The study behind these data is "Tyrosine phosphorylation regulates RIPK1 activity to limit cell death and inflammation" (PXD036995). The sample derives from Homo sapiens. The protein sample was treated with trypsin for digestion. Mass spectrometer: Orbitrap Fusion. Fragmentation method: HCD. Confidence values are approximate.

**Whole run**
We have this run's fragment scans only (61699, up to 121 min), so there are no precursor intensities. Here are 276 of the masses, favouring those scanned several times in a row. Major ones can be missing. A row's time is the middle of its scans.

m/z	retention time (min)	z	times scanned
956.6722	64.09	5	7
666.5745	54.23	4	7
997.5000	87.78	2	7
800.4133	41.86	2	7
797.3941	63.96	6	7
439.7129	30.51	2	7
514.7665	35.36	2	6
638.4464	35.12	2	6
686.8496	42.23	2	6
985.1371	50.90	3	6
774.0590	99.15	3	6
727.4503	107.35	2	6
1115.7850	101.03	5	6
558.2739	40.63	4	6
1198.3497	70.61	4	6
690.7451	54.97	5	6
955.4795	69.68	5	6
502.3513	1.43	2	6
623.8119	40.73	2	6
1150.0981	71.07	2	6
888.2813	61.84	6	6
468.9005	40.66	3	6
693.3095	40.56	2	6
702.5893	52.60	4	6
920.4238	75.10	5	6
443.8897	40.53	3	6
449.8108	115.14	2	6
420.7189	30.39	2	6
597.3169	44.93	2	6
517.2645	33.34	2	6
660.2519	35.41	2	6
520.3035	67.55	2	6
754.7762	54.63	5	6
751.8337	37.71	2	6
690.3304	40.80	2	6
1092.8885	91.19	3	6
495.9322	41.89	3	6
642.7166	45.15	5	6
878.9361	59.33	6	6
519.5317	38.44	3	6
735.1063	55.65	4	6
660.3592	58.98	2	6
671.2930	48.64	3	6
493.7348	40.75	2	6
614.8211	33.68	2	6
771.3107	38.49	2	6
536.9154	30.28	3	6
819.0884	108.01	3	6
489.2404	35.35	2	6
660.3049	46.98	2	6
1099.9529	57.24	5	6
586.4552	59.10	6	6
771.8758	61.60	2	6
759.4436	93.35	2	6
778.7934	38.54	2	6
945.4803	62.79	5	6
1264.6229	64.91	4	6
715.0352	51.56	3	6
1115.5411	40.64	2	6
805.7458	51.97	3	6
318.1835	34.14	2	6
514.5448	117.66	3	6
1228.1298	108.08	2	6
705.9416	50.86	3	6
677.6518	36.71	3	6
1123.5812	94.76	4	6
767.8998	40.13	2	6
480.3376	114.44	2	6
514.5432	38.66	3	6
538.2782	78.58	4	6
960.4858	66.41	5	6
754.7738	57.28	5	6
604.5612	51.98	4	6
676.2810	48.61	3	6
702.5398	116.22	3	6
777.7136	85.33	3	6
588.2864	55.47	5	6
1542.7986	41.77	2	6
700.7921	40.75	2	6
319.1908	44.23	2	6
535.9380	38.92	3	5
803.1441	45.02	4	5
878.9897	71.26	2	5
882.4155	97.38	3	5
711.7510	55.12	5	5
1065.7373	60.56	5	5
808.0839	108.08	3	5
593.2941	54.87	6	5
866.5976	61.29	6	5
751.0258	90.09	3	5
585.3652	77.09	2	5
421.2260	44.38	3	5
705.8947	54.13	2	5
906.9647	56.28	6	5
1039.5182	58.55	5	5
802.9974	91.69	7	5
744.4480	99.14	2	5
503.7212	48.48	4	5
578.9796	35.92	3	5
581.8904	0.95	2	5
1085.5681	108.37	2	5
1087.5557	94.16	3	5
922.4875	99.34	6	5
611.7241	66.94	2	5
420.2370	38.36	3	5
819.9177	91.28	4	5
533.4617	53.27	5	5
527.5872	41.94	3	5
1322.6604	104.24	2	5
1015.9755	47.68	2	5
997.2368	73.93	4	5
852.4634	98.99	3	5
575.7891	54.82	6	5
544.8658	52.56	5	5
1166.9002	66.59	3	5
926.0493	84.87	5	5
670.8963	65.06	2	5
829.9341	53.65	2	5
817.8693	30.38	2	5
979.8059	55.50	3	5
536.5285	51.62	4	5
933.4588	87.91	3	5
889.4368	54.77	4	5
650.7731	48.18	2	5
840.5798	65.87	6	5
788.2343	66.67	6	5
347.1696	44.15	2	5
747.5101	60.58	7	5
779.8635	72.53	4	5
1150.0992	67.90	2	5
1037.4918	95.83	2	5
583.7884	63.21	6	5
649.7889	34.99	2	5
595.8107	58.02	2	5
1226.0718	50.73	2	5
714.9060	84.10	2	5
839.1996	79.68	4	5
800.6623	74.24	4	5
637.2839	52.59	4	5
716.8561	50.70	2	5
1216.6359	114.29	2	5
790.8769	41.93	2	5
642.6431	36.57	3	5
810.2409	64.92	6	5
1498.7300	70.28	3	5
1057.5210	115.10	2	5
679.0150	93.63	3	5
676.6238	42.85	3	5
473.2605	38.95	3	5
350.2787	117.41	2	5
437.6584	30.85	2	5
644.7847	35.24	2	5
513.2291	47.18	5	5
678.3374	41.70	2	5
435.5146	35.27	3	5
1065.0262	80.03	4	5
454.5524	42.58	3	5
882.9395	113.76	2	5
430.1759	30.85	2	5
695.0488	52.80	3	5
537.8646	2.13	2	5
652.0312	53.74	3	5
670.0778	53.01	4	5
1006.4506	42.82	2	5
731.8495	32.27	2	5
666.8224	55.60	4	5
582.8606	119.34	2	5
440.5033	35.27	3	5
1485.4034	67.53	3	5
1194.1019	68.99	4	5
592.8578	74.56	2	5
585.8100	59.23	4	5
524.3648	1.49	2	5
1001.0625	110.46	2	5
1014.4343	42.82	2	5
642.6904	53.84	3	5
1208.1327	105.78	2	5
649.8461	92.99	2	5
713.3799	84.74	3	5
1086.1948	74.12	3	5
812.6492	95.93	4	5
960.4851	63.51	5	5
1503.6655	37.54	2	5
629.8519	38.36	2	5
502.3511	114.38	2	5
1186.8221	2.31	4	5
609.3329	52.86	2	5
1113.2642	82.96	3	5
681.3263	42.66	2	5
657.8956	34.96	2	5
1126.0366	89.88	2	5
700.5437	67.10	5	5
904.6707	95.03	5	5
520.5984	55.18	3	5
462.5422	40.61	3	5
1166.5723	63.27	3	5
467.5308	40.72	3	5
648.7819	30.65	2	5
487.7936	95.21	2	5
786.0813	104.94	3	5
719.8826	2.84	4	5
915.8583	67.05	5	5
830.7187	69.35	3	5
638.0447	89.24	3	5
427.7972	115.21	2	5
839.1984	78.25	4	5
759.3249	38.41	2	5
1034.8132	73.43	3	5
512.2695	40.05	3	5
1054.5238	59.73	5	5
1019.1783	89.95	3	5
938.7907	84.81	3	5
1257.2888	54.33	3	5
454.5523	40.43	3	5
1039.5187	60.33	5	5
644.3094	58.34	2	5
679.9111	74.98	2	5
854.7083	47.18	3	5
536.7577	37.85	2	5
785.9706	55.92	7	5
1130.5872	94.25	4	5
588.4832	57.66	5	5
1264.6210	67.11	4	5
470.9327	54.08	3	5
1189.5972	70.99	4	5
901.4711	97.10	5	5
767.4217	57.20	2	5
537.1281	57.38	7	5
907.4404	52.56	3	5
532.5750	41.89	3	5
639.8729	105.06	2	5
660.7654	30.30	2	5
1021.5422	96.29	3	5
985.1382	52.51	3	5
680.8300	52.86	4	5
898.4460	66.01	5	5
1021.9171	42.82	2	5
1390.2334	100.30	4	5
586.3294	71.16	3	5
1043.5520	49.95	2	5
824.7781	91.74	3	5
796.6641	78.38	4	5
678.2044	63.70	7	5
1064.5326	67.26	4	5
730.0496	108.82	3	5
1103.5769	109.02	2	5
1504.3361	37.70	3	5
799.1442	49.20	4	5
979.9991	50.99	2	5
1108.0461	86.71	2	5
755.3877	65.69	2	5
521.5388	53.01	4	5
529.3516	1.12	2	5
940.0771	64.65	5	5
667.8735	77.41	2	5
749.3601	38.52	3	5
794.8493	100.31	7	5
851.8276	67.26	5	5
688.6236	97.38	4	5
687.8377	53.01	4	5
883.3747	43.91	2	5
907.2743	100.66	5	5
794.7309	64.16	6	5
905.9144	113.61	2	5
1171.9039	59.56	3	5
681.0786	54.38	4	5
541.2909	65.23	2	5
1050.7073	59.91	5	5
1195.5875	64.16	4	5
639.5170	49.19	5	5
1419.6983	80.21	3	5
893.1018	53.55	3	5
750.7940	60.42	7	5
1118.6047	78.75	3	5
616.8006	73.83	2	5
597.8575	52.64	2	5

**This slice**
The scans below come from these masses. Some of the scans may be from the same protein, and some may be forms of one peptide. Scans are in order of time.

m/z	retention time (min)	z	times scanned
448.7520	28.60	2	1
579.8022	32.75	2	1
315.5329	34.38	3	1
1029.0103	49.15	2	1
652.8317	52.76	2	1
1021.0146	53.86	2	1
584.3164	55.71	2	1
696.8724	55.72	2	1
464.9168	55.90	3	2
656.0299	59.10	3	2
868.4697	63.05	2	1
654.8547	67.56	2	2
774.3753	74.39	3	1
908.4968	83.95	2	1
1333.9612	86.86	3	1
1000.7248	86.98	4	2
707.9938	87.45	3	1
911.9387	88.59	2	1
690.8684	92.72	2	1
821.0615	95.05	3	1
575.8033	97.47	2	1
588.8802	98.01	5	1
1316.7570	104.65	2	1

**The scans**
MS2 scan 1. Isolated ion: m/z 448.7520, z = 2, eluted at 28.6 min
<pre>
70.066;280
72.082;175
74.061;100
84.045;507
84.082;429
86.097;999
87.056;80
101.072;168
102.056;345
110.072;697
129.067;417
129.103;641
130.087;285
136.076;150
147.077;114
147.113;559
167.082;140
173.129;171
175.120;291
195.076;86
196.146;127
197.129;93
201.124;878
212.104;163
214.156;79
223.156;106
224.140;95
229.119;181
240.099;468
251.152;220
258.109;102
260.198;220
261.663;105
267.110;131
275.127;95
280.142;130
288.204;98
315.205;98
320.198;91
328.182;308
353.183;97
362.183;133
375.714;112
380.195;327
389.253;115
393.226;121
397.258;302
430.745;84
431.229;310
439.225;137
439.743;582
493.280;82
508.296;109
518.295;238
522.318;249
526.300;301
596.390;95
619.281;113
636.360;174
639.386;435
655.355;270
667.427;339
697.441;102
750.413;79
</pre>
Plausible peptides:
1) EQLEHIK, 85%
2) QLHEITR, 10%
Fragment assignments for the leading candidate:
* 147.113 = y1
* 260.198 = y2
* 397.258 = y3
* 526.300 = y4
* 639.386 = y5
* 320.198 = y5^2+
* 258.109 = b2
* 129.103 = y1-18
* 130.087 = y1-17
* 750.413 = y6-17
* 375.714 = y6-17^2+
* 240.099 = b2-18
* 353.183 = b3-18
* 619.281 = b5-18
* 102.056 = a1
* 439.743 = parent-18^2+
* 362.183 = internal-LEH-18
* 380.195 = internal-LEH
* 493.280 = internal-LEHI
* 84.045 = imm(E-18)
* 84.082 = imm(K-17)
* 86.097 = imm(L/I)
* 101.072 = imm(Q)
* 110.072 = imm(H)

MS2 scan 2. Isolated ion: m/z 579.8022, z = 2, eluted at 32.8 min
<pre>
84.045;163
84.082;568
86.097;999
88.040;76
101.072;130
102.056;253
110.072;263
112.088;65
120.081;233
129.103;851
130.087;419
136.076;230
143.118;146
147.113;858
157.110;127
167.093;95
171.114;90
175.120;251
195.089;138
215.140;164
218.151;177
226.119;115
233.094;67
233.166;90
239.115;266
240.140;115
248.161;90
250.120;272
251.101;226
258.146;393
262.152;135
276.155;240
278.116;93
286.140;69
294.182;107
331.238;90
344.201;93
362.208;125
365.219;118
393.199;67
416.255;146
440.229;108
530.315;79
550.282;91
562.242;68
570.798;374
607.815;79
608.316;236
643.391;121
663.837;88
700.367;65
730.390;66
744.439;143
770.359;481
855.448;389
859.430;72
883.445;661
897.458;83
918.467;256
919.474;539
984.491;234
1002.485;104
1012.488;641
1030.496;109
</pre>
Plausible peptides:
1) RPGEWSGLEK, 99%
Source protein: Ubiquitin carboxyl-terminal hydrolase 24 (USP24, Q9UPU5)
Fragment assignments:
* 147.113 = y1
* 276.155 = y2
* 1002.485 = y9
* 440.229 = b4
* 770.359 = b7
* 883.445 = b8
* 1012.488 = b9
* 129.103 = y1-18
* 130.087 = y1-17
* 258.146 = y2-18
* 984.491 = y9-18
* 855.448 = a8
* 570.798 = parent-18^2+
* 84.045 = imm(E-18)
* 84.082 = imm(K-17)
* 86.097 = imm(L/I)
* 102.056 = imm(E)
* 112.088 = imm(R-17)

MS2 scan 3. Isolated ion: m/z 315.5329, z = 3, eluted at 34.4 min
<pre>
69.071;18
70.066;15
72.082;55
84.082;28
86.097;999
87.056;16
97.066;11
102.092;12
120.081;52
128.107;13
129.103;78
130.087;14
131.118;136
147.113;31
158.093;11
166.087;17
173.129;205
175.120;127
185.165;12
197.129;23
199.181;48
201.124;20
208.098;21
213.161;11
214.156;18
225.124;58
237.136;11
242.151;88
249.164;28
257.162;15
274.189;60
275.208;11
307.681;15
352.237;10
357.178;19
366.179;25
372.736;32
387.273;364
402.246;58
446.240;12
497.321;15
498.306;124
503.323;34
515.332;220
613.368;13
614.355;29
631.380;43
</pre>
Plausible peptides:
1) SIIQDLKK, 98%
Source protein: Ubiquitin carboxyl-terminal hydrolase 24 (USP24, Q9UPU5)
Fragment assignments:
* 147.113 = y1
* 275.208 = y2
* 503.323 = y4
* 631.380 = y5
* 372.736 = y6^2+
* 201.124 = b2
* 129.103 = y1-18
* 130.087 = y1-17
* 613.368 = y5-18
* 614.355 = y5-17
* 307.681 = y5-17^2+
* 173.129 = a2
* 214.156 = internal-IQ-28
* 242.151 = internal-IQ
* 357.178 = internal-IQD
* 84.082 = imm(K-17)
* 86.097 = imm(L/I)

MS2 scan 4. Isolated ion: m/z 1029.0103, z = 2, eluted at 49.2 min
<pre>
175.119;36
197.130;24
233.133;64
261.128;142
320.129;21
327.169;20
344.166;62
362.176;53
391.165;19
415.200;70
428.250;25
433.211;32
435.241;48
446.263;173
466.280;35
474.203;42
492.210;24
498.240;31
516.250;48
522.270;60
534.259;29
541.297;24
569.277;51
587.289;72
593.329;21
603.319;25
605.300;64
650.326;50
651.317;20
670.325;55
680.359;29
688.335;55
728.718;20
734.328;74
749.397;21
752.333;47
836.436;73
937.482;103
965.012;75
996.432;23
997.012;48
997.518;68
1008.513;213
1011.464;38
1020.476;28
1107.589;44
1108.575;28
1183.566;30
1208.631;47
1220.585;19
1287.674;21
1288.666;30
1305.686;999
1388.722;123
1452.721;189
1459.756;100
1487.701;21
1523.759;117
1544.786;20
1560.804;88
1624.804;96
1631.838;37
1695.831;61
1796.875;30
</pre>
Plausible peptides:
1) M(ox)LTATAM(ox)PTVATSVQSPYR, 99%
Source protein: Ubiquitin carboxyl-terminal hydrolase 24 (USP24, Q9UPU5)
Fragment assignments:
* 175.119 = y1
* 435.241 = y3
* 522.270 = y4
* 650.326 = y5
* 749.397 = y6
* 836.436 = y7
* 937.482 = y8
* 1008.513 = y9
* 1107.589 = y10
* 1208.631 = y11
* 1305.686 = y12
* 1452.721 = y13
* 1523.759 = y14
* 1624.804 = y15
* 1695.831 = y16
* 1796.875 = y17
* 261.128 = b2
* 362.176 = b3
* 433.211 = b4
* 534.259 = b5
* 605.300 = b6
* 752.333 = b7
* 1287.674 = y12-18
* 1288.666 = y12-17
* 1388.722 = y13-64
* 1459.756 = y14-64
* 1560.804 = y15-64
* 1631.838 = y16-64
* 197.130 = b2-64
* 344.166 = b3-18
* 415.200 = b4-18
* 516.250 = b5-18
* 541.297 = b6-64
* 587.289 = b6-18
* 688.335 = b7-64
* 734.328 = b7-18
* 233.133 = a2
* 997.012 = parent-64^2+
* 320.129 = internal-TAM(ox)
* 391.165 = internal-ATAM(ox)
* 997.518 = parent-64^2+ 13C

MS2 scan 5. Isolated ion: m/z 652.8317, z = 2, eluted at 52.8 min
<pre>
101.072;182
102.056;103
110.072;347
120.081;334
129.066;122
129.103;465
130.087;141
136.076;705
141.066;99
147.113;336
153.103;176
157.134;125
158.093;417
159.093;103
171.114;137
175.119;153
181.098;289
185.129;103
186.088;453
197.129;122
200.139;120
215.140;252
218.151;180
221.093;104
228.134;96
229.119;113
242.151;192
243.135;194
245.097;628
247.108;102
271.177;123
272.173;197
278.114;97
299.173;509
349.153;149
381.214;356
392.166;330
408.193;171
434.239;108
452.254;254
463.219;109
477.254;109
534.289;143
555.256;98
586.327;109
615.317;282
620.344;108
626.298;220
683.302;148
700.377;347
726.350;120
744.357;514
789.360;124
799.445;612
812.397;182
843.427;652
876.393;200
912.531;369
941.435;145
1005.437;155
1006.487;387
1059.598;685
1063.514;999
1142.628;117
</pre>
Plausible peptides: not identified
Seems to contain ions of: NALESYAFNM(ox)K, 2+, precursor 652.30. Ions: y1 147.113, b2 186.088, b3 299.173, y3 408.193, y4 555.256, y5 626.298, y6 789.360, y7 876.393, y8 1005.437

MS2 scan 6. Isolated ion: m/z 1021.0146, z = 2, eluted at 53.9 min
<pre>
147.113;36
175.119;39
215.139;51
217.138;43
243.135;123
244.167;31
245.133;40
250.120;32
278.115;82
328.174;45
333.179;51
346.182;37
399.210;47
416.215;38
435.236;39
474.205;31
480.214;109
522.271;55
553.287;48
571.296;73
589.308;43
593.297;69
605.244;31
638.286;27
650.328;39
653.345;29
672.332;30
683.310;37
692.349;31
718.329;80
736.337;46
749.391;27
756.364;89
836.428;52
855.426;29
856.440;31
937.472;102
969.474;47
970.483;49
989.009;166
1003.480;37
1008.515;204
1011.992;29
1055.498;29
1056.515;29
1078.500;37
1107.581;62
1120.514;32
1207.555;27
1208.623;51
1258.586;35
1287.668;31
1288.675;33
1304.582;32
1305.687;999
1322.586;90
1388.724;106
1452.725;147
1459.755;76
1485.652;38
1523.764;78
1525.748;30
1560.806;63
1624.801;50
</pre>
Relative to scan 4, the neutral mass is about 15.99 Da lighter. Shared peaks include scan 4's y8, y9, y10, y11, y12, y13, y14 and y15. Shifted by that mass: that scan's b2 to 245.133, b3 to 346.182, b6 to 589.308, b7 to 736.337.
Plausible peptides:
1) MLTATAM(ox)PTVATSVQSPYR, 99%
Source protein: Ubiquitin carboxyl-terminal hydrolase 24 (USP24, Q9UPU5)
Fragment assignments:
* 175.119 = y1
* 435.236 = y3
* 522.271 = y4
* 650.328 = y5
* 749.391 = y6
* 836.428 = y7
* 937.472 = y8
* 1008.515 = y9
* 1107.581 = y10
* 1208.623 = y11
* 1305.687 = y12
* 653.345 = y12^2+
* 1452.725 = y13
* 1523.764 = y14
* 1624.801 = y15
* 245.133 = b2
* 346.182 = b3
* 589.308 = b6
* 736.337 = b7
* 1287.668 = y12-18
* 1288.675 = y12-17
* 1388.724 = y13-64
* 1459.755 = y14-64
* 1560.806 = y15-64
* 328.174 = b3-18
* 399.210 = b4-18
* 571.296 = b6-18
* 718.329 = b7-18
* 217.138 = a2
* 989.009 = parent-64^2+
* 1011.992 = parent-18^2+
* 215.139 = internal-LT
* 416.215 = internal-TSVQ

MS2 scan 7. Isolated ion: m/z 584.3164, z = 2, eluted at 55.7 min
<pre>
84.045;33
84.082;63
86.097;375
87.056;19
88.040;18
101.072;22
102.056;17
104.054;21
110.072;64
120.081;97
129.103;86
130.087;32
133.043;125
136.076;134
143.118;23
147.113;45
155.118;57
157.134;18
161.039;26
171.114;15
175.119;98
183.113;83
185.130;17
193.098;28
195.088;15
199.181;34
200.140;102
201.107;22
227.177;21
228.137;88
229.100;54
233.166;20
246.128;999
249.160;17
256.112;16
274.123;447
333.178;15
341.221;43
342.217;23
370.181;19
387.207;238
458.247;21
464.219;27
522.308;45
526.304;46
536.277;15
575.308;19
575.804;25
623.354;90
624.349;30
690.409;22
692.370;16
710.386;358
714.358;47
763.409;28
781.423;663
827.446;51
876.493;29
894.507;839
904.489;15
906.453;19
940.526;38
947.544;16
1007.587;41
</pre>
Plausible peptides:
1) C(cam)LLASTYLAR, 99%
Source protein: Ubiquitin carboxyl-terminal hydrolase 24 (USP24, Q9UPU5)
Fragment assignments:
* 175.119 = y1
* 522.308 = y4
* 623.354 = y5
* 710.386 = y6
* 781.423 = y7
* 894.507 = y8
* 1007.587 = y9
* 274.123 = b2
* 387.207 = b3
* 458.247 = b4
* 342.217 = y3-17
* 692.370 = y6-18
* 763.409 = y7-18
* 876.493 = y8-18
* 256.112 = b2-18
* 133.043 = a1
* 246.128 = a2
* 575.308 = parent-18^2+
* 575.804 = parent-17^2+
* 157.134 = internal-LA-28
* 185.130 = internal-LA
* 199.181 = internal-LL-28
* 227.177 = internal-LL
* 86.097 = imm(L/I)
* 136.076 = imm(Y)

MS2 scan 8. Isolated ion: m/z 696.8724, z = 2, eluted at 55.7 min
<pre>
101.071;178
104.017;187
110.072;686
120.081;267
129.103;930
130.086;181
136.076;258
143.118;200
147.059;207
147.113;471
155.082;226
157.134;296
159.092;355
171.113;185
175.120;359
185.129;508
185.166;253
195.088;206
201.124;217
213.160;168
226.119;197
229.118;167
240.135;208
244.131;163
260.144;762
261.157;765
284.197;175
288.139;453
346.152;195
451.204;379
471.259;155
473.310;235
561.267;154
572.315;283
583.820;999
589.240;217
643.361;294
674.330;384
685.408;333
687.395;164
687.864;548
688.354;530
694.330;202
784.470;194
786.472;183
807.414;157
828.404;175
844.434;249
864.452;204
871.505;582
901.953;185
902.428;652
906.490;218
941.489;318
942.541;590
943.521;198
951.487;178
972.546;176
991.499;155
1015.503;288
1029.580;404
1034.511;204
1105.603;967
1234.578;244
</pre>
Plausible peptides:
1) EPHGWVVDLVNK, 99%
Source protein: Ubiquitin carboxyl-terminal hydrolase 24 (USP24, Q9UPU5)
Fragment assignments:
* 147.113 = y1
* 261.157 = y2
* 473.310 = y4
* 687.395 = y6
* 786.472 = y7
* 972.546 = y8
* 1029.580 = y9
* 583.820 = y10^2+
* 129.103 = y1-18
* 130.086 = y1-17
* 244.131 = y2-17
* 346.152 = b3-18
* 902.428 = b8-18
* 1015.503 = b9-18
* 687.864 = parent-18^2+
* 688.354 = parent-17^2+
* 110.072 = imm(H)
* 159.092 = imm(W)

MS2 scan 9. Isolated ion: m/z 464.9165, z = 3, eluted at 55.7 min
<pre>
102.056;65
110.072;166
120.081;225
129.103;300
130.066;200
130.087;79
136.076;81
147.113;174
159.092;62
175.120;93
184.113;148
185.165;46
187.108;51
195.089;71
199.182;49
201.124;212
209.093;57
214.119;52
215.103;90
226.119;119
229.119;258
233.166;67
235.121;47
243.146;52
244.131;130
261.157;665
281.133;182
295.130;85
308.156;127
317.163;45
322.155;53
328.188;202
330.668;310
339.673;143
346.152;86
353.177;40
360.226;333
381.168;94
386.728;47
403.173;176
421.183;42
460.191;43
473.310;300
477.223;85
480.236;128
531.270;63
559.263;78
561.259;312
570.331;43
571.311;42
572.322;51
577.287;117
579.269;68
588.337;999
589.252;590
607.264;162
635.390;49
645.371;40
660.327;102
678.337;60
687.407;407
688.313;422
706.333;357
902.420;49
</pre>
Same neutral mass as scan 8, in a different charge state and at about the same time. The peaks in common include scan 8's y1, y2, y4 and y6.
Plausible peptides:
1) EPHGWVVDLVNK, 99%
Source protein: Ubiquitin carboxyl-terminal hydrolase 24 (USP24, Q9UPU5)
Fragment assignments:
* 147.113 = y1
* 261.157 = y2
* 360.226 = y3
* 473.310 = y4
* 588.337 = y5
* 687.407 = y6
* 421.183 = b4
* 607.264 = b5
* 706.333 = b6
* 129.103 = y1-18
* 130.087 = y1-17
* 243.146 = y2-18
* 244.131 = y2-17
* 570.331 = y5-18
* 571.311 = y5-17
* 209.093 = b2-18
* 346.152 = b3-18
* 403.173 = b4-18
* 589.252 = b5-18
* 295.130 = b5-18^2+
* 902.420 = b8-18
* 102.056 = a1
* 579.269 = a5
* 678.337 = a6
* 187.108 = internal-VD-28
* 195.089 = internal-HG
* 201.124 = internal-DL-28
* 214.119 = internal-VN
* 215.103 = internal-VD
* 229.119 = internal-DL
* 235.121 = internal-PH
* 328.188 = internal-VDL
* 381.168 = internal-HGW
* 480.236 = internal-HGWV
* 577.287 = internal-PHGWV
* 110.072 = imm(H)
* 159.092 = imm(W)

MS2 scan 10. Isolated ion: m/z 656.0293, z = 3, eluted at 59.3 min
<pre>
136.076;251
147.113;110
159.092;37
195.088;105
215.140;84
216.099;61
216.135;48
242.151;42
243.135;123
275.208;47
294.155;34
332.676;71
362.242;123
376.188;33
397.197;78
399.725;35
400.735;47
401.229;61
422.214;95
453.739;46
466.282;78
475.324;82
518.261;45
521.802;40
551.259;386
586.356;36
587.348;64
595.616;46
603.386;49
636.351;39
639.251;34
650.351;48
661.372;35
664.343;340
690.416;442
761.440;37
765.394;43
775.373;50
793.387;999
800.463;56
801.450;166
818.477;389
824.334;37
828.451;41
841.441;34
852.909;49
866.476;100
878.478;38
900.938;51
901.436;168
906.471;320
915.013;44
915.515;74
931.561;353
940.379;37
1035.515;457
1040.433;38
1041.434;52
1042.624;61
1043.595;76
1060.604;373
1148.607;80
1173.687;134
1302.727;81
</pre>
Plausible peptides:
1) HGVQELEIELQSQLSKK, 99%
Source protein: Keratin, type I cytoskeletal 9 (KRT9, P35527) (or a close relative), a common contaminant
Fragment assignments:
* 147.113 = y1
* 275.208 = y2
* 362.242 = y3
* 475.324 = y4
* 603.386 = y5
* 690.416 = y6
* 818.477 = y7
* 931.561 = y8
* 466.282 = y8^2+
* 1060.604 = y9
* 1173.687 = y10
* 587.348 = y10^2+
* 1302.727 = y11
* 915.013 = y16^2+
* 195.088 = b2
* 294.155 = b3
* 422.214 = b4
* 551.259 = b5
* 664.343 = b6
* 332.676 = b6^2+
* 793.387 = b7
* 397.197 = b7^2+
* 906.471 = b8
* 453.739 = b8^2+
* 1035.515 = b9
* 518.261 = b9^2+
* 1148.607 = b10
* 586.356 = y5-17
* 800.463 = y7-18
* 801.450 = y7-17
* 400.735 = y7-18^2+
* 401.229 = y7-17^2+
* 521.802 = y9-18^2+
* 828.451 = y14-17^2+
* 775.373 = b7-18
* 636.351 = a6
* 765.394 = a7
* 878.478 = a8
* 650.351 = parent-17^3+
* 215.140 = internal-EL-28
* 216.099 = internal-QS
* 216.135 = internal-SK
* 242.151 = internal-LQ
* 243.135 = internal-EL
* 915.515 = y16^2+ 13C

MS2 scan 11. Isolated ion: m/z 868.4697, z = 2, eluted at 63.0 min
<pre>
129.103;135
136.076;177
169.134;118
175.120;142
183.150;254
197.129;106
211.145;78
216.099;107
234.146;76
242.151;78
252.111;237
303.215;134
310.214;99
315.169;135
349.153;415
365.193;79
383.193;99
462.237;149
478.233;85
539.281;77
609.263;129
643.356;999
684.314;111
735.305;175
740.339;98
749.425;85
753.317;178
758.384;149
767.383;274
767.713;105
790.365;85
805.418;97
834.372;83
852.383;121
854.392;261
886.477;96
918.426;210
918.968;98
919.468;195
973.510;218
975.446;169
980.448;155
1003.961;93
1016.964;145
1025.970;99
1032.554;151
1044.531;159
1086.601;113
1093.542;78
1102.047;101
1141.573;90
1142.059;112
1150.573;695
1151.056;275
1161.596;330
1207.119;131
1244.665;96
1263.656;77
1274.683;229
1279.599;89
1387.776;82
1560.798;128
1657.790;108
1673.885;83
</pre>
Plausible peptides:
1) YGQLIEINSHSLFSK, 90%
Source protein: Pachytene checkpoint protein 2 homolog (TRIP13, Q15645)
Fragment assignments:
* 234.146 = y2
* 805.418 = y7
* 919.468 = y8
* 1032.554 = y9
* 1161.596 = y10
* 1274.683 = y11
* 1387.776 = y12
* 349.153 = b3
* 462.237 = b4
* 129.103 = y1-18
* 136.076 = imm(Y)

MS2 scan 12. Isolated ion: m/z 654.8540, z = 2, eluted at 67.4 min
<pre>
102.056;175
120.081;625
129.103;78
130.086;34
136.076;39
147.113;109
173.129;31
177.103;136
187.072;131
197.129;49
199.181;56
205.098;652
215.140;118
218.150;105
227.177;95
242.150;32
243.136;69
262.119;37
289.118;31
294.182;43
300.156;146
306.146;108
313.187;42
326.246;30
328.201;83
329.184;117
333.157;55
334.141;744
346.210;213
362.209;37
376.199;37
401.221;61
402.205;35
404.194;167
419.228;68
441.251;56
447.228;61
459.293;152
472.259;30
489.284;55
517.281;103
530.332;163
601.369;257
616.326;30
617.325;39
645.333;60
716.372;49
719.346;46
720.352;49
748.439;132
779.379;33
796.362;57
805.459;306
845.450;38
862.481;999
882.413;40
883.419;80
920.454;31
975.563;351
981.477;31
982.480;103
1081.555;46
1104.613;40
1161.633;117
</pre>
Plausible peptides:
1) FGELGGFAAIQAK, 99%
Source protein: Ubiquitin carboxyl-terminal hydrolase 24 (USP24, Q9UPU5)
Fragment assignments:
* 147.113 = y1
* 218.150 = y2
* 346.210 = y3
* 459.293 = y4
* 530.332 = y5
* 601.369 = y6
* 748.439 = y7
* 805.459 = y8
* 862.481 = y9
* 975.563 = y10
* 1104.613 = y11
* 1161.633 = y12
* 205.098 = b2
* 334.141 = b3
* 447.228 = b4
* 779.379 = b8
* 129.103 = y1-18
* 130.086 = y1-17
* 328.201 = y3-18
* 329.184 = y3-17
* 845.450 = y9-17
* 177.103 = a2
* 306.146 = a3
* 419.228 = a4
* 187.072 = internal-GE
* 215.140 = internal-EL-28
* 242.150 = internal-IQ
* 243.136 = internal-EL
* 262.119 = internal-GGF
* 300.156 = internal-GEL
* 313.187 = internal-AIQ
* 333.157 = internal-GGFA
* 102.056 = imm(E)
* 120.081 = imm(F)

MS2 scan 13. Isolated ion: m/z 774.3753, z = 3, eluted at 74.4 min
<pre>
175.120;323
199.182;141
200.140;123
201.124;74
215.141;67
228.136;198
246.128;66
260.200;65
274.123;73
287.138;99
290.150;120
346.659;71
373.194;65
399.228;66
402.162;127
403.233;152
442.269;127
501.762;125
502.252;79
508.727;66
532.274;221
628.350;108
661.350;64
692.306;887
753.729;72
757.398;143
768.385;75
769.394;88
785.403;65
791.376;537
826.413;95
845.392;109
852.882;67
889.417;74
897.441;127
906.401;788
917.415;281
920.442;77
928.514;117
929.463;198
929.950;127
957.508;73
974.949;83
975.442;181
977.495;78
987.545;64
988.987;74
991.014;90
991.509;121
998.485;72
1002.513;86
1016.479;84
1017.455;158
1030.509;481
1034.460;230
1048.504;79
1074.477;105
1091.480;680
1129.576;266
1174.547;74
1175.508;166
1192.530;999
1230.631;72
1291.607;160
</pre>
Plausible peptides:
1) AKEIWEC(cam)LVTGQDVC(cam)ELDR, 99%
Source protein: Ubiquitin carboxyl-terminal hydrolase 24 (USP24, Q9UPU5)
Fragment assignments:
* 175.120 = y1
* 290.150 = y2
* 403.233 = y3
* 532.274 = y4
* 692.306 = y5
* 346.659 = y5^2+
* 791.376 = y6
* 906.401 = y7
* 1034.460 = y8
* 1091.480 = y9
* 1192.530 = y10
* 1291.607 = y11
* 200.140 = b2
* 442.269 = b4
* 628.350 = b5
* 757.398 = b6
* 917.415 = b7
* 1030.509 = b8
* 1129.576 = b9
* 1230.631 = b10
* 1016.479 = b17^2+
* 508.727 = y8-18^2+
* 1175.508 = y10-17
* 1002.513 = a8
* 201.124 = internal-VT
* 246.128 = internal-C(cam)L-28
* 274.123 = internal-C(cam)L
* 287.138 = internal-TGQ
* 373.194 = internal-C(cam)LV
* 402.162 = internal-TGQD

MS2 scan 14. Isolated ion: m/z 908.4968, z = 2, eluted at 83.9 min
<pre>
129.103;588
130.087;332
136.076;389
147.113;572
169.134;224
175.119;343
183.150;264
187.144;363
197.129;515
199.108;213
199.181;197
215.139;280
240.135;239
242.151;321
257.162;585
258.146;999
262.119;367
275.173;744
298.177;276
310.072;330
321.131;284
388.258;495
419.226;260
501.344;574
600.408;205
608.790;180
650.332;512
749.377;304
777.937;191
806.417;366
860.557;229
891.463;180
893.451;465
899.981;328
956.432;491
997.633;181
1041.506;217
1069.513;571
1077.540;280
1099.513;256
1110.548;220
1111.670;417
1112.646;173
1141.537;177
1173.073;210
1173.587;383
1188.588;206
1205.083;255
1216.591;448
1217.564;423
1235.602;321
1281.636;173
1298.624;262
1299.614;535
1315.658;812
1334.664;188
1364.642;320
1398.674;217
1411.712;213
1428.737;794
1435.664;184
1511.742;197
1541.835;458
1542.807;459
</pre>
Plausible peptides:
1) FNSDQLNHLFVLIQK, 99%
Source protein: Ubiquitin carboxyl-terminal hydrolase 24 (USP24, Q9UPU5)
Fragment assignments:
* 147.113 = y1
* 275.173 = y2
* 388.258 = y3
* 501.344 = y4
* 600.408 = y5
* 860.557 = y7
* 997.633 = y8
* 1111.670 = y9
* 777.937 = y13^2+
* 262.119 = b2
* 956.432 = b8
* 1069.513 = b9
* 1216.591 = b10
* 608.790 = b10^2+
* 1315.658 = b11
* 1428.737 = b12
* 1541.835 = b13
* 129.103 = y1-18
* 130.087 = y1-17
* 257.162 = y2-18
* 258.146 = y2-17
* 1298.624 = b11-17
* 1411.712 = b12-17
* 1188.588 = a10
* 899.981 = parent-17^2+
* 242.151 = internal-QL

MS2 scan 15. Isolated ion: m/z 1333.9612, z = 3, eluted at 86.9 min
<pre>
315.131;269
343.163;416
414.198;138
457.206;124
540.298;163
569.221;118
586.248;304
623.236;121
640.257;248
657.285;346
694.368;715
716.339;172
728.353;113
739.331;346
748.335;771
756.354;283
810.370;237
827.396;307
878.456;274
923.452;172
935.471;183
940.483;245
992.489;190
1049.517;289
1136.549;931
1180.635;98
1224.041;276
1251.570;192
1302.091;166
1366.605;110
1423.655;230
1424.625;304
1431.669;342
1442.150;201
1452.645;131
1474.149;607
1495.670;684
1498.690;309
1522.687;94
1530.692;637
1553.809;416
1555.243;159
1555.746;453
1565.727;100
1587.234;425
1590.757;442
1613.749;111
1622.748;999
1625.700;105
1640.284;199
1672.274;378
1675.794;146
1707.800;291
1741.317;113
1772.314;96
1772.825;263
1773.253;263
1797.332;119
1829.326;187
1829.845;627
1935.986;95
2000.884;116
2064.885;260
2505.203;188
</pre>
Plausible peptides:
1) NDINEAVALLTNERPGLDYGGYEPM(ox)DSGGGPSPGPGGGPR, 99%
Source protein: Ubiquitin carboxyl-terminal hydrolase 24 (USP24, Q9UPU5)
Fragment assignments:
* 540.298 = y6
* 694.368 = y8
* 878.456 = y10
* 935.471 = y11
* 992.489 = y12
* 1049.517 = y13
* 1136.549 = y14
* 1251.570 = y15
* 1495.670 = y17
* 748.335 = y17^2+
* 2064.885 = y22
* 1224.041 = y26^2+
* 1302.091 = y27^2+
* 1366.605 = y28^2+
* 1474.149 = y30^2+
* 1530.692 = y31^2+
* 1587.234 = y32^2+
* 1622.748 = y33^2+
* 1672.274 = y34^2+
* 1707.800 = y35^2+
* 1772.314 = y36^2+
* 1829.326 = y37^2+
* 343.163 = b3
* 457.206 = b4
* 586.248 = b5
* 657.285 = b6
* 756.354 = b7
* 827.396 = b8
* 940.483 = b9
* 1553.809 = b14
* 1935.986 = b18
* 2505.203 = b23
* 1431.669 = y17-64
* 716.339 = y17-64^2+
* 2000.884 = y22-64
* 1442.150 = y30-64^2+
* 1498.690 = y31-64^2+
* 1555.243 = y32-64^2+
* 1590.757 = y33-64^2+
* 1613.749 = y33-18^2+
* 1640.284 = y34-64^2+
* 569.221 = b5-17
* 640.257 = b6-17
* 739.331 = b7-17
* 810.370 = b8-17
* 923.452 = b9-17
* 1423.655 = b26-18^2+
* 315.131 = internal-NEA
* 414.198 = internal-NEAV
* 1555.746 = y32-64^2+ 13C
* 1772.825 = y36^2+ 13C

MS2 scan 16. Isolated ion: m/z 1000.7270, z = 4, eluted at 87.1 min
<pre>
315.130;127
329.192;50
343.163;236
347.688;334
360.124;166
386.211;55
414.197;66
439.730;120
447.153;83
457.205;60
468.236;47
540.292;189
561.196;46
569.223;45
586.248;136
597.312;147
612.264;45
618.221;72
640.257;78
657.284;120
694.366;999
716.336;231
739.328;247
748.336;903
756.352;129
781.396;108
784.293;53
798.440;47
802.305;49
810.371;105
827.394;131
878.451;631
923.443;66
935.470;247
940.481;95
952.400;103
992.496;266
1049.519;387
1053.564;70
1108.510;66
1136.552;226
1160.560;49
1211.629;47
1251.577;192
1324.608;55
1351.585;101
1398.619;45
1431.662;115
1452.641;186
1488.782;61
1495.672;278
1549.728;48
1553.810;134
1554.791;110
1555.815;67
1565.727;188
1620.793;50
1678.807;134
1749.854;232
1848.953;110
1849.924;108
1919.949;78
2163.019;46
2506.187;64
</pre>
Same neutral mass as scan 15, in a different charge state and at about the same time. Shared peaks include that scan's y10, y11, y12, y13, y14, y15, y17 and y17^2+.
Plausible peptides:
1) NDINEAVALLTNERPGLDYGGYEPM(ox)DSGGGPSPGPGGGPR, 99%
Source protein: Ubiquitin carboxyl-terminal hydrolase 24 (USP24, Q9UPU5)
Fragment assignments:
* 329.192 = y3
* 386.211 = y4
* 540.292 = y6
* 597.312 = y7
* 694.366 = y8
* 347.688 = y8^2+
* 781.396 = y9
* 878.451 = y10
* 439.730 = y10^2+
* 935.470 = y11
* 468.236 = y11^2+
* 992.496 = y12
* 1049.519 = y13
* 1136.552 = y14
* 1251.577 = y15
* 1398.619 = y16
* 1495.672 = y17
* 748.336 = y17^2+
* 343.163 = b3
* 457.205 = b4
* 586.248 = b5
* 657.284 = b6
* 756.352 = b7
* 827.394 = b8
* 940.481 = b9
* 1053.564 = b10
* 1553.810 = b14
* 1431.662 = y17-64
* 716.336 = y17-64^2+
* 569.223 = b5-17
* 640.257 = b6-17
* 739.328 = b7-17
* 810.371 = b8-17
* 923.443 = b9-17
* 315.130 = internal-NEA
* 360.124 = internal-PM(ox)D
* 414.197 = internal-NEAV
* 561.196 = internal-PM(ox)DSGG

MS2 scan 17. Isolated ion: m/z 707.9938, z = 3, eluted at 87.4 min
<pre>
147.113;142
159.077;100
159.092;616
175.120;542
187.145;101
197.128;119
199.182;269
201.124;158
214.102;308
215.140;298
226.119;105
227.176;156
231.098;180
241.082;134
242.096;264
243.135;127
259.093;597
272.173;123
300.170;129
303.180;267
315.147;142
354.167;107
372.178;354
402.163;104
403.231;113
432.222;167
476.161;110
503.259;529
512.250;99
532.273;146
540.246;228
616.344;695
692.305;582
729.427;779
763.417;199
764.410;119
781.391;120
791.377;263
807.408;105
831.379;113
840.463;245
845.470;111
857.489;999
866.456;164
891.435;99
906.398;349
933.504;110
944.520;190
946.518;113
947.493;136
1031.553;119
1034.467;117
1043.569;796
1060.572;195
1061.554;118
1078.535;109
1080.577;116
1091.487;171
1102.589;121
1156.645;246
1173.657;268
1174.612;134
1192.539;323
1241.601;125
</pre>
Compared with scan 13, this peptide measures about 199.14 Da lighter. Recurring here: that scan's y3, y4, y5, y6, y7, y8, y9 and y10. Moved by the same mass: that scan's b8 to 831.379 (b6 here).
Plausible peptides:
1) EIWEC(cam)LVTGQDVC(cam)ELDR, 90%
2) EIEWC(cam)LVTGQDVC(cam)ELDR, 5%
Source protein: Ubiquitin carboxyl-terminal hydrolase 24 (USP24, Q9UPU5)
Fragment assignments for the leading candidate:
* 175.120 = y1
* 403.231 = y3
* 532.273 = y4
* 692.305 = y5
* 791.377 = y6
* 906.398 = y7
* 1034.467 = y8
* 1091.487 = y9
* 1192.539 = y10
* 243.135 = b2
* 831.379 = b6
* 540.246 = b4-18
* 215.140 = a2
* 402.163 = internal-TGQD
* 476.161 = internal-WEC(cam)
* 159.092 = imm(W)

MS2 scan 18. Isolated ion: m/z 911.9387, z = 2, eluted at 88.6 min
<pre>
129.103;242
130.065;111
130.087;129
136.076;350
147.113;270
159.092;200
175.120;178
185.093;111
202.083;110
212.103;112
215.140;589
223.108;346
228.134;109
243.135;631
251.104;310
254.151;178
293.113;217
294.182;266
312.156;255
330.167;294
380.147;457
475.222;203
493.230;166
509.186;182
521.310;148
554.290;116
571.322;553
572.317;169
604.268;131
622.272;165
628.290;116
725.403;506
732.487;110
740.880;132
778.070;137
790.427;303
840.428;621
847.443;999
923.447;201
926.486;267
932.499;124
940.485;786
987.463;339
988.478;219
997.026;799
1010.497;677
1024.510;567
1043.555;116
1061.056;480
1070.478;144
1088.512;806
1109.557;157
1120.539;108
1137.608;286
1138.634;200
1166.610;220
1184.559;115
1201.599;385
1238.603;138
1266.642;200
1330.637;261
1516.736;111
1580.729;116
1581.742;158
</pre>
Plausible peptides:
1) LESYEITM(ox)N(deam)GFNLFK, 99%
Source protein: Ubiquitin carboxyl-terminal hydrolase 24 (USP24, Q9UPU5)
Fragment assignments:
* 147.113 = y1
* 294.182 = y2
* 521.310 = y4
* 725.403 = y6
* 840.428 = y7
* 987.463 = y8
* 1088.512 = y9
* 1201.599 = y10
* 1330.637 = y11
* 1580.729 = y13
* 243.135 = b2
* 330.167 = b3
* 493.230 = b4
* 622.272 = b5
* 129.103 = y1-18
* 130.087 = y1-17
* 1024.510 = y9-64
* 1184.559 = y10-17
* 1266.642 = y11-64
* 1516.736 = y13-64
* 312.156 = b3-18
* 475.222 = b4-18
* 604.268 = b5-18
* 215.140 = a2
* 380.147 = internal-ESY
* 509.186 = internal-ESYE
* 136.076 = imm(Y)
* 1581.742 = y13 13C

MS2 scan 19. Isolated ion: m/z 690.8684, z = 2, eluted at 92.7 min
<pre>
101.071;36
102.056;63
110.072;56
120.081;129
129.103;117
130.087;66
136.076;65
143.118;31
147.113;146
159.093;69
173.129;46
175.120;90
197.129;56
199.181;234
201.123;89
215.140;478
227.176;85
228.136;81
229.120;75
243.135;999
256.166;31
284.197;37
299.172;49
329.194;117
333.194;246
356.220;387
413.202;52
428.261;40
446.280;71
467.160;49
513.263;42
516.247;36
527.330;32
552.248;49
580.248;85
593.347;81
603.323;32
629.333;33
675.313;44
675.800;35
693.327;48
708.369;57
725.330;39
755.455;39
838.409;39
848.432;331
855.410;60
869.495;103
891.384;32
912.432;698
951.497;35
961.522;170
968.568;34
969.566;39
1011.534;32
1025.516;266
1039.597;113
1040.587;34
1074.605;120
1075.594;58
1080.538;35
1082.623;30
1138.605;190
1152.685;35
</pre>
Plausible peptides:
1) LELIGM(ox)DFIWK, 99%
Source protein: Ubiquitin carboxyl-terminal hydrolase 24 (USP24, Q9UPU5)
Fragment assignments:
* 147.113 = y1
* 333.194 = y2
* 446.280 = y3
* 593.347 = y4
* 708.369 = y5
* 855.410 = y6
* 912.432 = y7
* 1025.516 = y8
* 513.263 = y8^2+
* 1138.605 = y9
* 243.135 = b2
* 356.220 = b3
* 129.103 = y1-18
* 130.087 = y1-17
* 848.432 = y7-64
* 961.522 = y8-64
* 1074.605 = y9-64
* 215.140 = a2
* 199.181 = internal-LI-28
* 227.176 = internal-LI
* 284.197 = internal-LIG
* 467.160 = internal-GM(ox)DF
* 102.056 = imm(E)
* 120.081 = imm(F)
* 159.093 = imm(W)

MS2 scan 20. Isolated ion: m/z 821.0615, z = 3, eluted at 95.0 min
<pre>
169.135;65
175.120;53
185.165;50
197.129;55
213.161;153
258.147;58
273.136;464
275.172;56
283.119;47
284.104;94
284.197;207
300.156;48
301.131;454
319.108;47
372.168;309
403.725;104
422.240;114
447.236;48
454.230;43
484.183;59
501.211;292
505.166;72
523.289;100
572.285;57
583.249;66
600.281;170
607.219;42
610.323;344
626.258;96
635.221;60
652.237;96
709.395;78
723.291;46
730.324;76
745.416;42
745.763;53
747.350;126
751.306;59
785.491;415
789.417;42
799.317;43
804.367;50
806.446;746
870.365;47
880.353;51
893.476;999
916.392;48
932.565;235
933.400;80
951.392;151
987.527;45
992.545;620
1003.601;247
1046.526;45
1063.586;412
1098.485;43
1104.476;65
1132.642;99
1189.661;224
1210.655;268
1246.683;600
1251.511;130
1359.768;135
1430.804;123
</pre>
Plausible peptides:
1) NWAEVFGEGNM(ox)FAVSPVSTFQK, 99%
Source protein: Ubiquitin carboxyl-terminal hydrolase 24 (USP24, Q9UPU5)
Fragment assignments:
* 275.172 = y2
* 422.240 = y3
* 523.289 = y4
* 610.323 = y5
* 709.395 = y6
* 806.446 = y7
* 403.725 = y7^2+
* 893.476 = y8
* 447.236 = y8^2+
* 992.545 = y9
* 1063.586 = y10
* 1210.655 = y11
* 301.131 = b2
* 372.168 = b3
* 501.211 = b4
* 600.281 = b5
* 747.350 = b6
* 804.367 = b7
* 933.400 = b8
* 1104.476 = b10
* 1251.511 = b11
* 258.147 = y2-17
* 789.417 = y7-17
* 283.119 = b2-18
* 284.104 = b2-17
* 484.183 = b4-17
* 583.249 = b5-17
* 730.324 = b6-17
* 916.392 = b8-17
* 273.136 = a2
* 572.285 = a5
* 169.135 = internal-PV-28
* 197.129 = internal-PV
* 300.156 = internal-AEV
* 319.108 = internal-GNM(ox)
Likely interfering peptide: VLALGGEAFPSLTVLR, 2+, precursor 821.99. Ions: y1 175.120, b2 213.161, b3 284.197, y7 785.491, y8 932.565, y9 1003.601, y10 1132.642, y11 1189.661, y12 1246.683, y13 1359.768, y14 1430.804

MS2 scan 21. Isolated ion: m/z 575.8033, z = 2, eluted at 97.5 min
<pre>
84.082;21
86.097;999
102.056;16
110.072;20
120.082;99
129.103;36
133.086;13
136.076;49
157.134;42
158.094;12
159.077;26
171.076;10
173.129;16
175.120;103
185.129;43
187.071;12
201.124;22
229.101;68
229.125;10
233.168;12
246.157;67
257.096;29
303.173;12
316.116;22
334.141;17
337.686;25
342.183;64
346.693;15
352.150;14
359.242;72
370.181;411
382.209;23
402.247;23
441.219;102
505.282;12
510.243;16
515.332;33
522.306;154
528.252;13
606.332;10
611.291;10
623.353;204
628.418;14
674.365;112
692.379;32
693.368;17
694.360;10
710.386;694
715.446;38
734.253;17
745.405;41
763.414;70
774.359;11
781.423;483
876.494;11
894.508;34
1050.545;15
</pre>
Against scan 7, this peptide measures about 17.03 Da lighter. The peaks in common include scan 7's y1, y4, y5, y6, y7 and y8. Shifted by that mass: scan 7's b2 to 257.096, b3 to 370.181, b4 to 441.219.
Plausible peptides:
1) C(pyrocam)LLASTYLAR, 75%
2) anything else, 25%
Source protein: Ubiquitin carboxyl-terminal hydrolase 24 (USP24, Q9UPU5), if the peptide is right
Fragment assignments:
* 175.120 = y1
* 246.157 = y2
* 359.242 = y3
* 522.306 = y4
* 623.353 = y5
* 710.386 = y6
* 781.423 = y7
* 894.508 = y8
* 257.096 = b2
* 370.181 = b3
* 441.219 = b4
* 528.252 = b5
* 158.094 = y1-17
* 505.282 = y4-17
* 606.332 = y5-17
* 303.173 = y5-18^2+
* 692.379 = y6-18
* 346.693 = y6-18^2+
* 763.414 = y7-18
* 382.209 = y7-18^2+
* 876.494 = y8-18
* 510.243 = b5-18
* 611.291 = b6-18
* 774.359 = b7-18
* 229.101 = a2
* 342.183 = a3
* 157.134 = internal-LA-28
* 159.077 = internal-AS
* 185.129 = internal-LA
* 334.141 = internal-STY-18
* 352.150 = internal-STY
* 86.097 = imm(L/I)
* 136.076 = imm(Y)

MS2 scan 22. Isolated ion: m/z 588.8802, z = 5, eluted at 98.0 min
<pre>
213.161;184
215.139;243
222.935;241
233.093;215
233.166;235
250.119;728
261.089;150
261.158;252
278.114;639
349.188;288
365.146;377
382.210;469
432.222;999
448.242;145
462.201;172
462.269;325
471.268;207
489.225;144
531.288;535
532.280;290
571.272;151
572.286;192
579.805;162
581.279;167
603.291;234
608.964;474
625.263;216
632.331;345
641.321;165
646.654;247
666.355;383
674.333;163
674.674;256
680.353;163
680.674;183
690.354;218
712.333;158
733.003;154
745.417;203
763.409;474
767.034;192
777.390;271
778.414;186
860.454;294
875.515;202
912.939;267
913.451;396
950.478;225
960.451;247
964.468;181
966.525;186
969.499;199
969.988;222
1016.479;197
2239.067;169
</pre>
Plausible peptides:
1) NYSPYYNTIDDLKDQIVDLTVGNNK with a potassium ion in place of a proton (+37.956 Da); the site is not settled, 90%
Source protein: Keratin, type I cytoskeletal 9 (KRT9, P35527) (or a close relative), a common contaminant
Fragment assignments:
* 261.158 = y2
* 432.222 = y4
* 531.288 = y5
* 632.331 = y6
* 745.417 = y7
* 860.454 = y8
* 912.939 = y16^2+
* 608.964 = y16^3+
* 969.499 = y17^2+
* 646.654 = y17^3+
* 680.353 = y18^3+
* 278.114 = b2
* 365.146 = b3
* 462.201 = b4
* 625.263 = b5
* 261.089 = b2-17
* 250.119 = a2
* 213.161 = internal-IV
* 215.139 = internal-TI

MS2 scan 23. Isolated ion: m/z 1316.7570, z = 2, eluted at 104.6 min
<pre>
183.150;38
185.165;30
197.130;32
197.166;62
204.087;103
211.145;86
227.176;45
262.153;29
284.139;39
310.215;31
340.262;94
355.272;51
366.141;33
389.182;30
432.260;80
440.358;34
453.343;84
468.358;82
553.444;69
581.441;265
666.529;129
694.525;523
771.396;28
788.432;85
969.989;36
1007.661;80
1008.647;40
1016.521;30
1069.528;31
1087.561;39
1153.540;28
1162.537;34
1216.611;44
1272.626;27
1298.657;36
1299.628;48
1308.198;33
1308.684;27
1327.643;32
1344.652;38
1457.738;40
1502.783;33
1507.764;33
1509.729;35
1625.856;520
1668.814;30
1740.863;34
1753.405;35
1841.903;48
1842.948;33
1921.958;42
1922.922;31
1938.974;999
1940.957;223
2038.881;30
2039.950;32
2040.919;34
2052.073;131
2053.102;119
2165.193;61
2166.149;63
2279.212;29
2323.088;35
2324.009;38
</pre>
Plausible peptides:
1) KLLLLIPTDPAIQEALDQLDSLGR, 99%
Source protein: Ubiquitin carboxyl-terminal hydrolase 24 (USP24, Q9UPU5)
Fragment assignments:
* 432.260 = y4
* 788.432 = y7
* 1016.521 = y9
* 1087.561 = y10
* 1216.611 = y11
* 1344.652 = y12
* 1457.738 = y13
* 1625.856 = y15
* 1740.863 = y16
* 1841.903 = y17
* 1938.974 = y18
* 969.989 = y18^2+
* 2052.073 = y19
* 355.272 = b3
* 468.358 = b4
* 581.441 = b5
* 694.525 = b6
* 1007.661 = b9
* 771.396 = y7-17
* 1327.643 = y12-17
* 1921.958 = y18-17
* 440.358 = a4
* 553.444 = a5
* 666.529 = a6
* 183.150 = internal-IP-28
* 211.145 = internal-IP
* 227.176 = internal-LL
* 340.262 = internal-LLL
* 453.343 = internal-LLLL

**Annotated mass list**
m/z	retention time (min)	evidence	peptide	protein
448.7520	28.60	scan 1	EQLEHIK	-
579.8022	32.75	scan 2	RPGEWSGLEK	USP24
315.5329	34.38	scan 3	SIIQDLKK	USP24
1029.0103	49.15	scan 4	M(ox)LTATAM(ox)PTVATSVQSPYR	USP24
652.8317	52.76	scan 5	unlabelled	-
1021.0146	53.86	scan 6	MLTATAM(ox)PTVATSVQSPYR	USP24
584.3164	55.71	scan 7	C(cam)LLASTYLAR	USP24
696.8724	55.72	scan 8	EPHGWVVDLVNK	USP24
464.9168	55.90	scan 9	EPHGWVVDLVNK	USP24
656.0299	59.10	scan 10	HGVQELEIELQSQLSKK	KRT9 (or a close relative), a contaminant
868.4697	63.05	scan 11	YGQLIEINSHSLFSK	TRIP13
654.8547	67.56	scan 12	FGELGGFAAIQAK	USP24
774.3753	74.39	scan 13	AKEIWEC(cam)LVTGQDVC(cam)ELDR	USP24
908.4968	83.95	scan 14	FNSDQLNHLFVLIQK	USP24
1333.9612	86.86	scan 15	NDINEAVALLTNERPGLDYGGYEPM(ox)DSGGGPSPGPGGGPR	USP24
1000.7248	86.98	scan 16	NDINEAVALLTNERPGLDYGGYEPM(ox)DSGGGPSPGPGGGPR	USP24
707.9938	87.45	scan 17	EIWEC(cam)LVTGQDVC(cam)ELDR	USP24
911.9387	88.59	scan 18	LESYEITM(ox)N(deam)GFNLFK	USP24
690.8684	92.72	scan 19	LELIGM(ox)DFIWK	USP24
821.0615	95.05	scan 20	NWAEVFGEGNM(ox)FAVSPVSTFQK	USP24
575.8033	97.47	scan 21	C(pyrocam)LLASTYLAR (uncertain)	USP24, if the peptide is right
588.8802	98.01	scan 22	NYSPYYNTIDDLKDQIVDLTVGNNK with a potassium ion in place of a proton (+37.956 Da); the site is not settled	KRT9 (or a close relative), a contaminant
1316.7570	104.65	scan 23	KLLLLIPTDPAIQEALDQLDSLGR	USP24

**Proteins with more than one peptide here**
- Scans 2, 3, 4, 6, 7, 8, 9, 12, 13, 14, 15, 16, 17, 18, 19, 20 and 23: 14 peptides of Ubiquitin carboxyl-terminal hydrolase 24 (USP24, Q9UPU5). These scans cover residues 32-71, 153-162, 254-300, 504-518, 604-613, 657-664, 731-749, 779-793, 818-828, 899-917 and 1103-1126 of its 2620 residues. Scan 21 may belong here too.
- Scans 10 and 22: 2 peptides of Keratin, type I cytoskeletal 9 (KRT9, P35527), a common contaminant. These scans cover residues 200-224 and 375-391 of its 623 residues.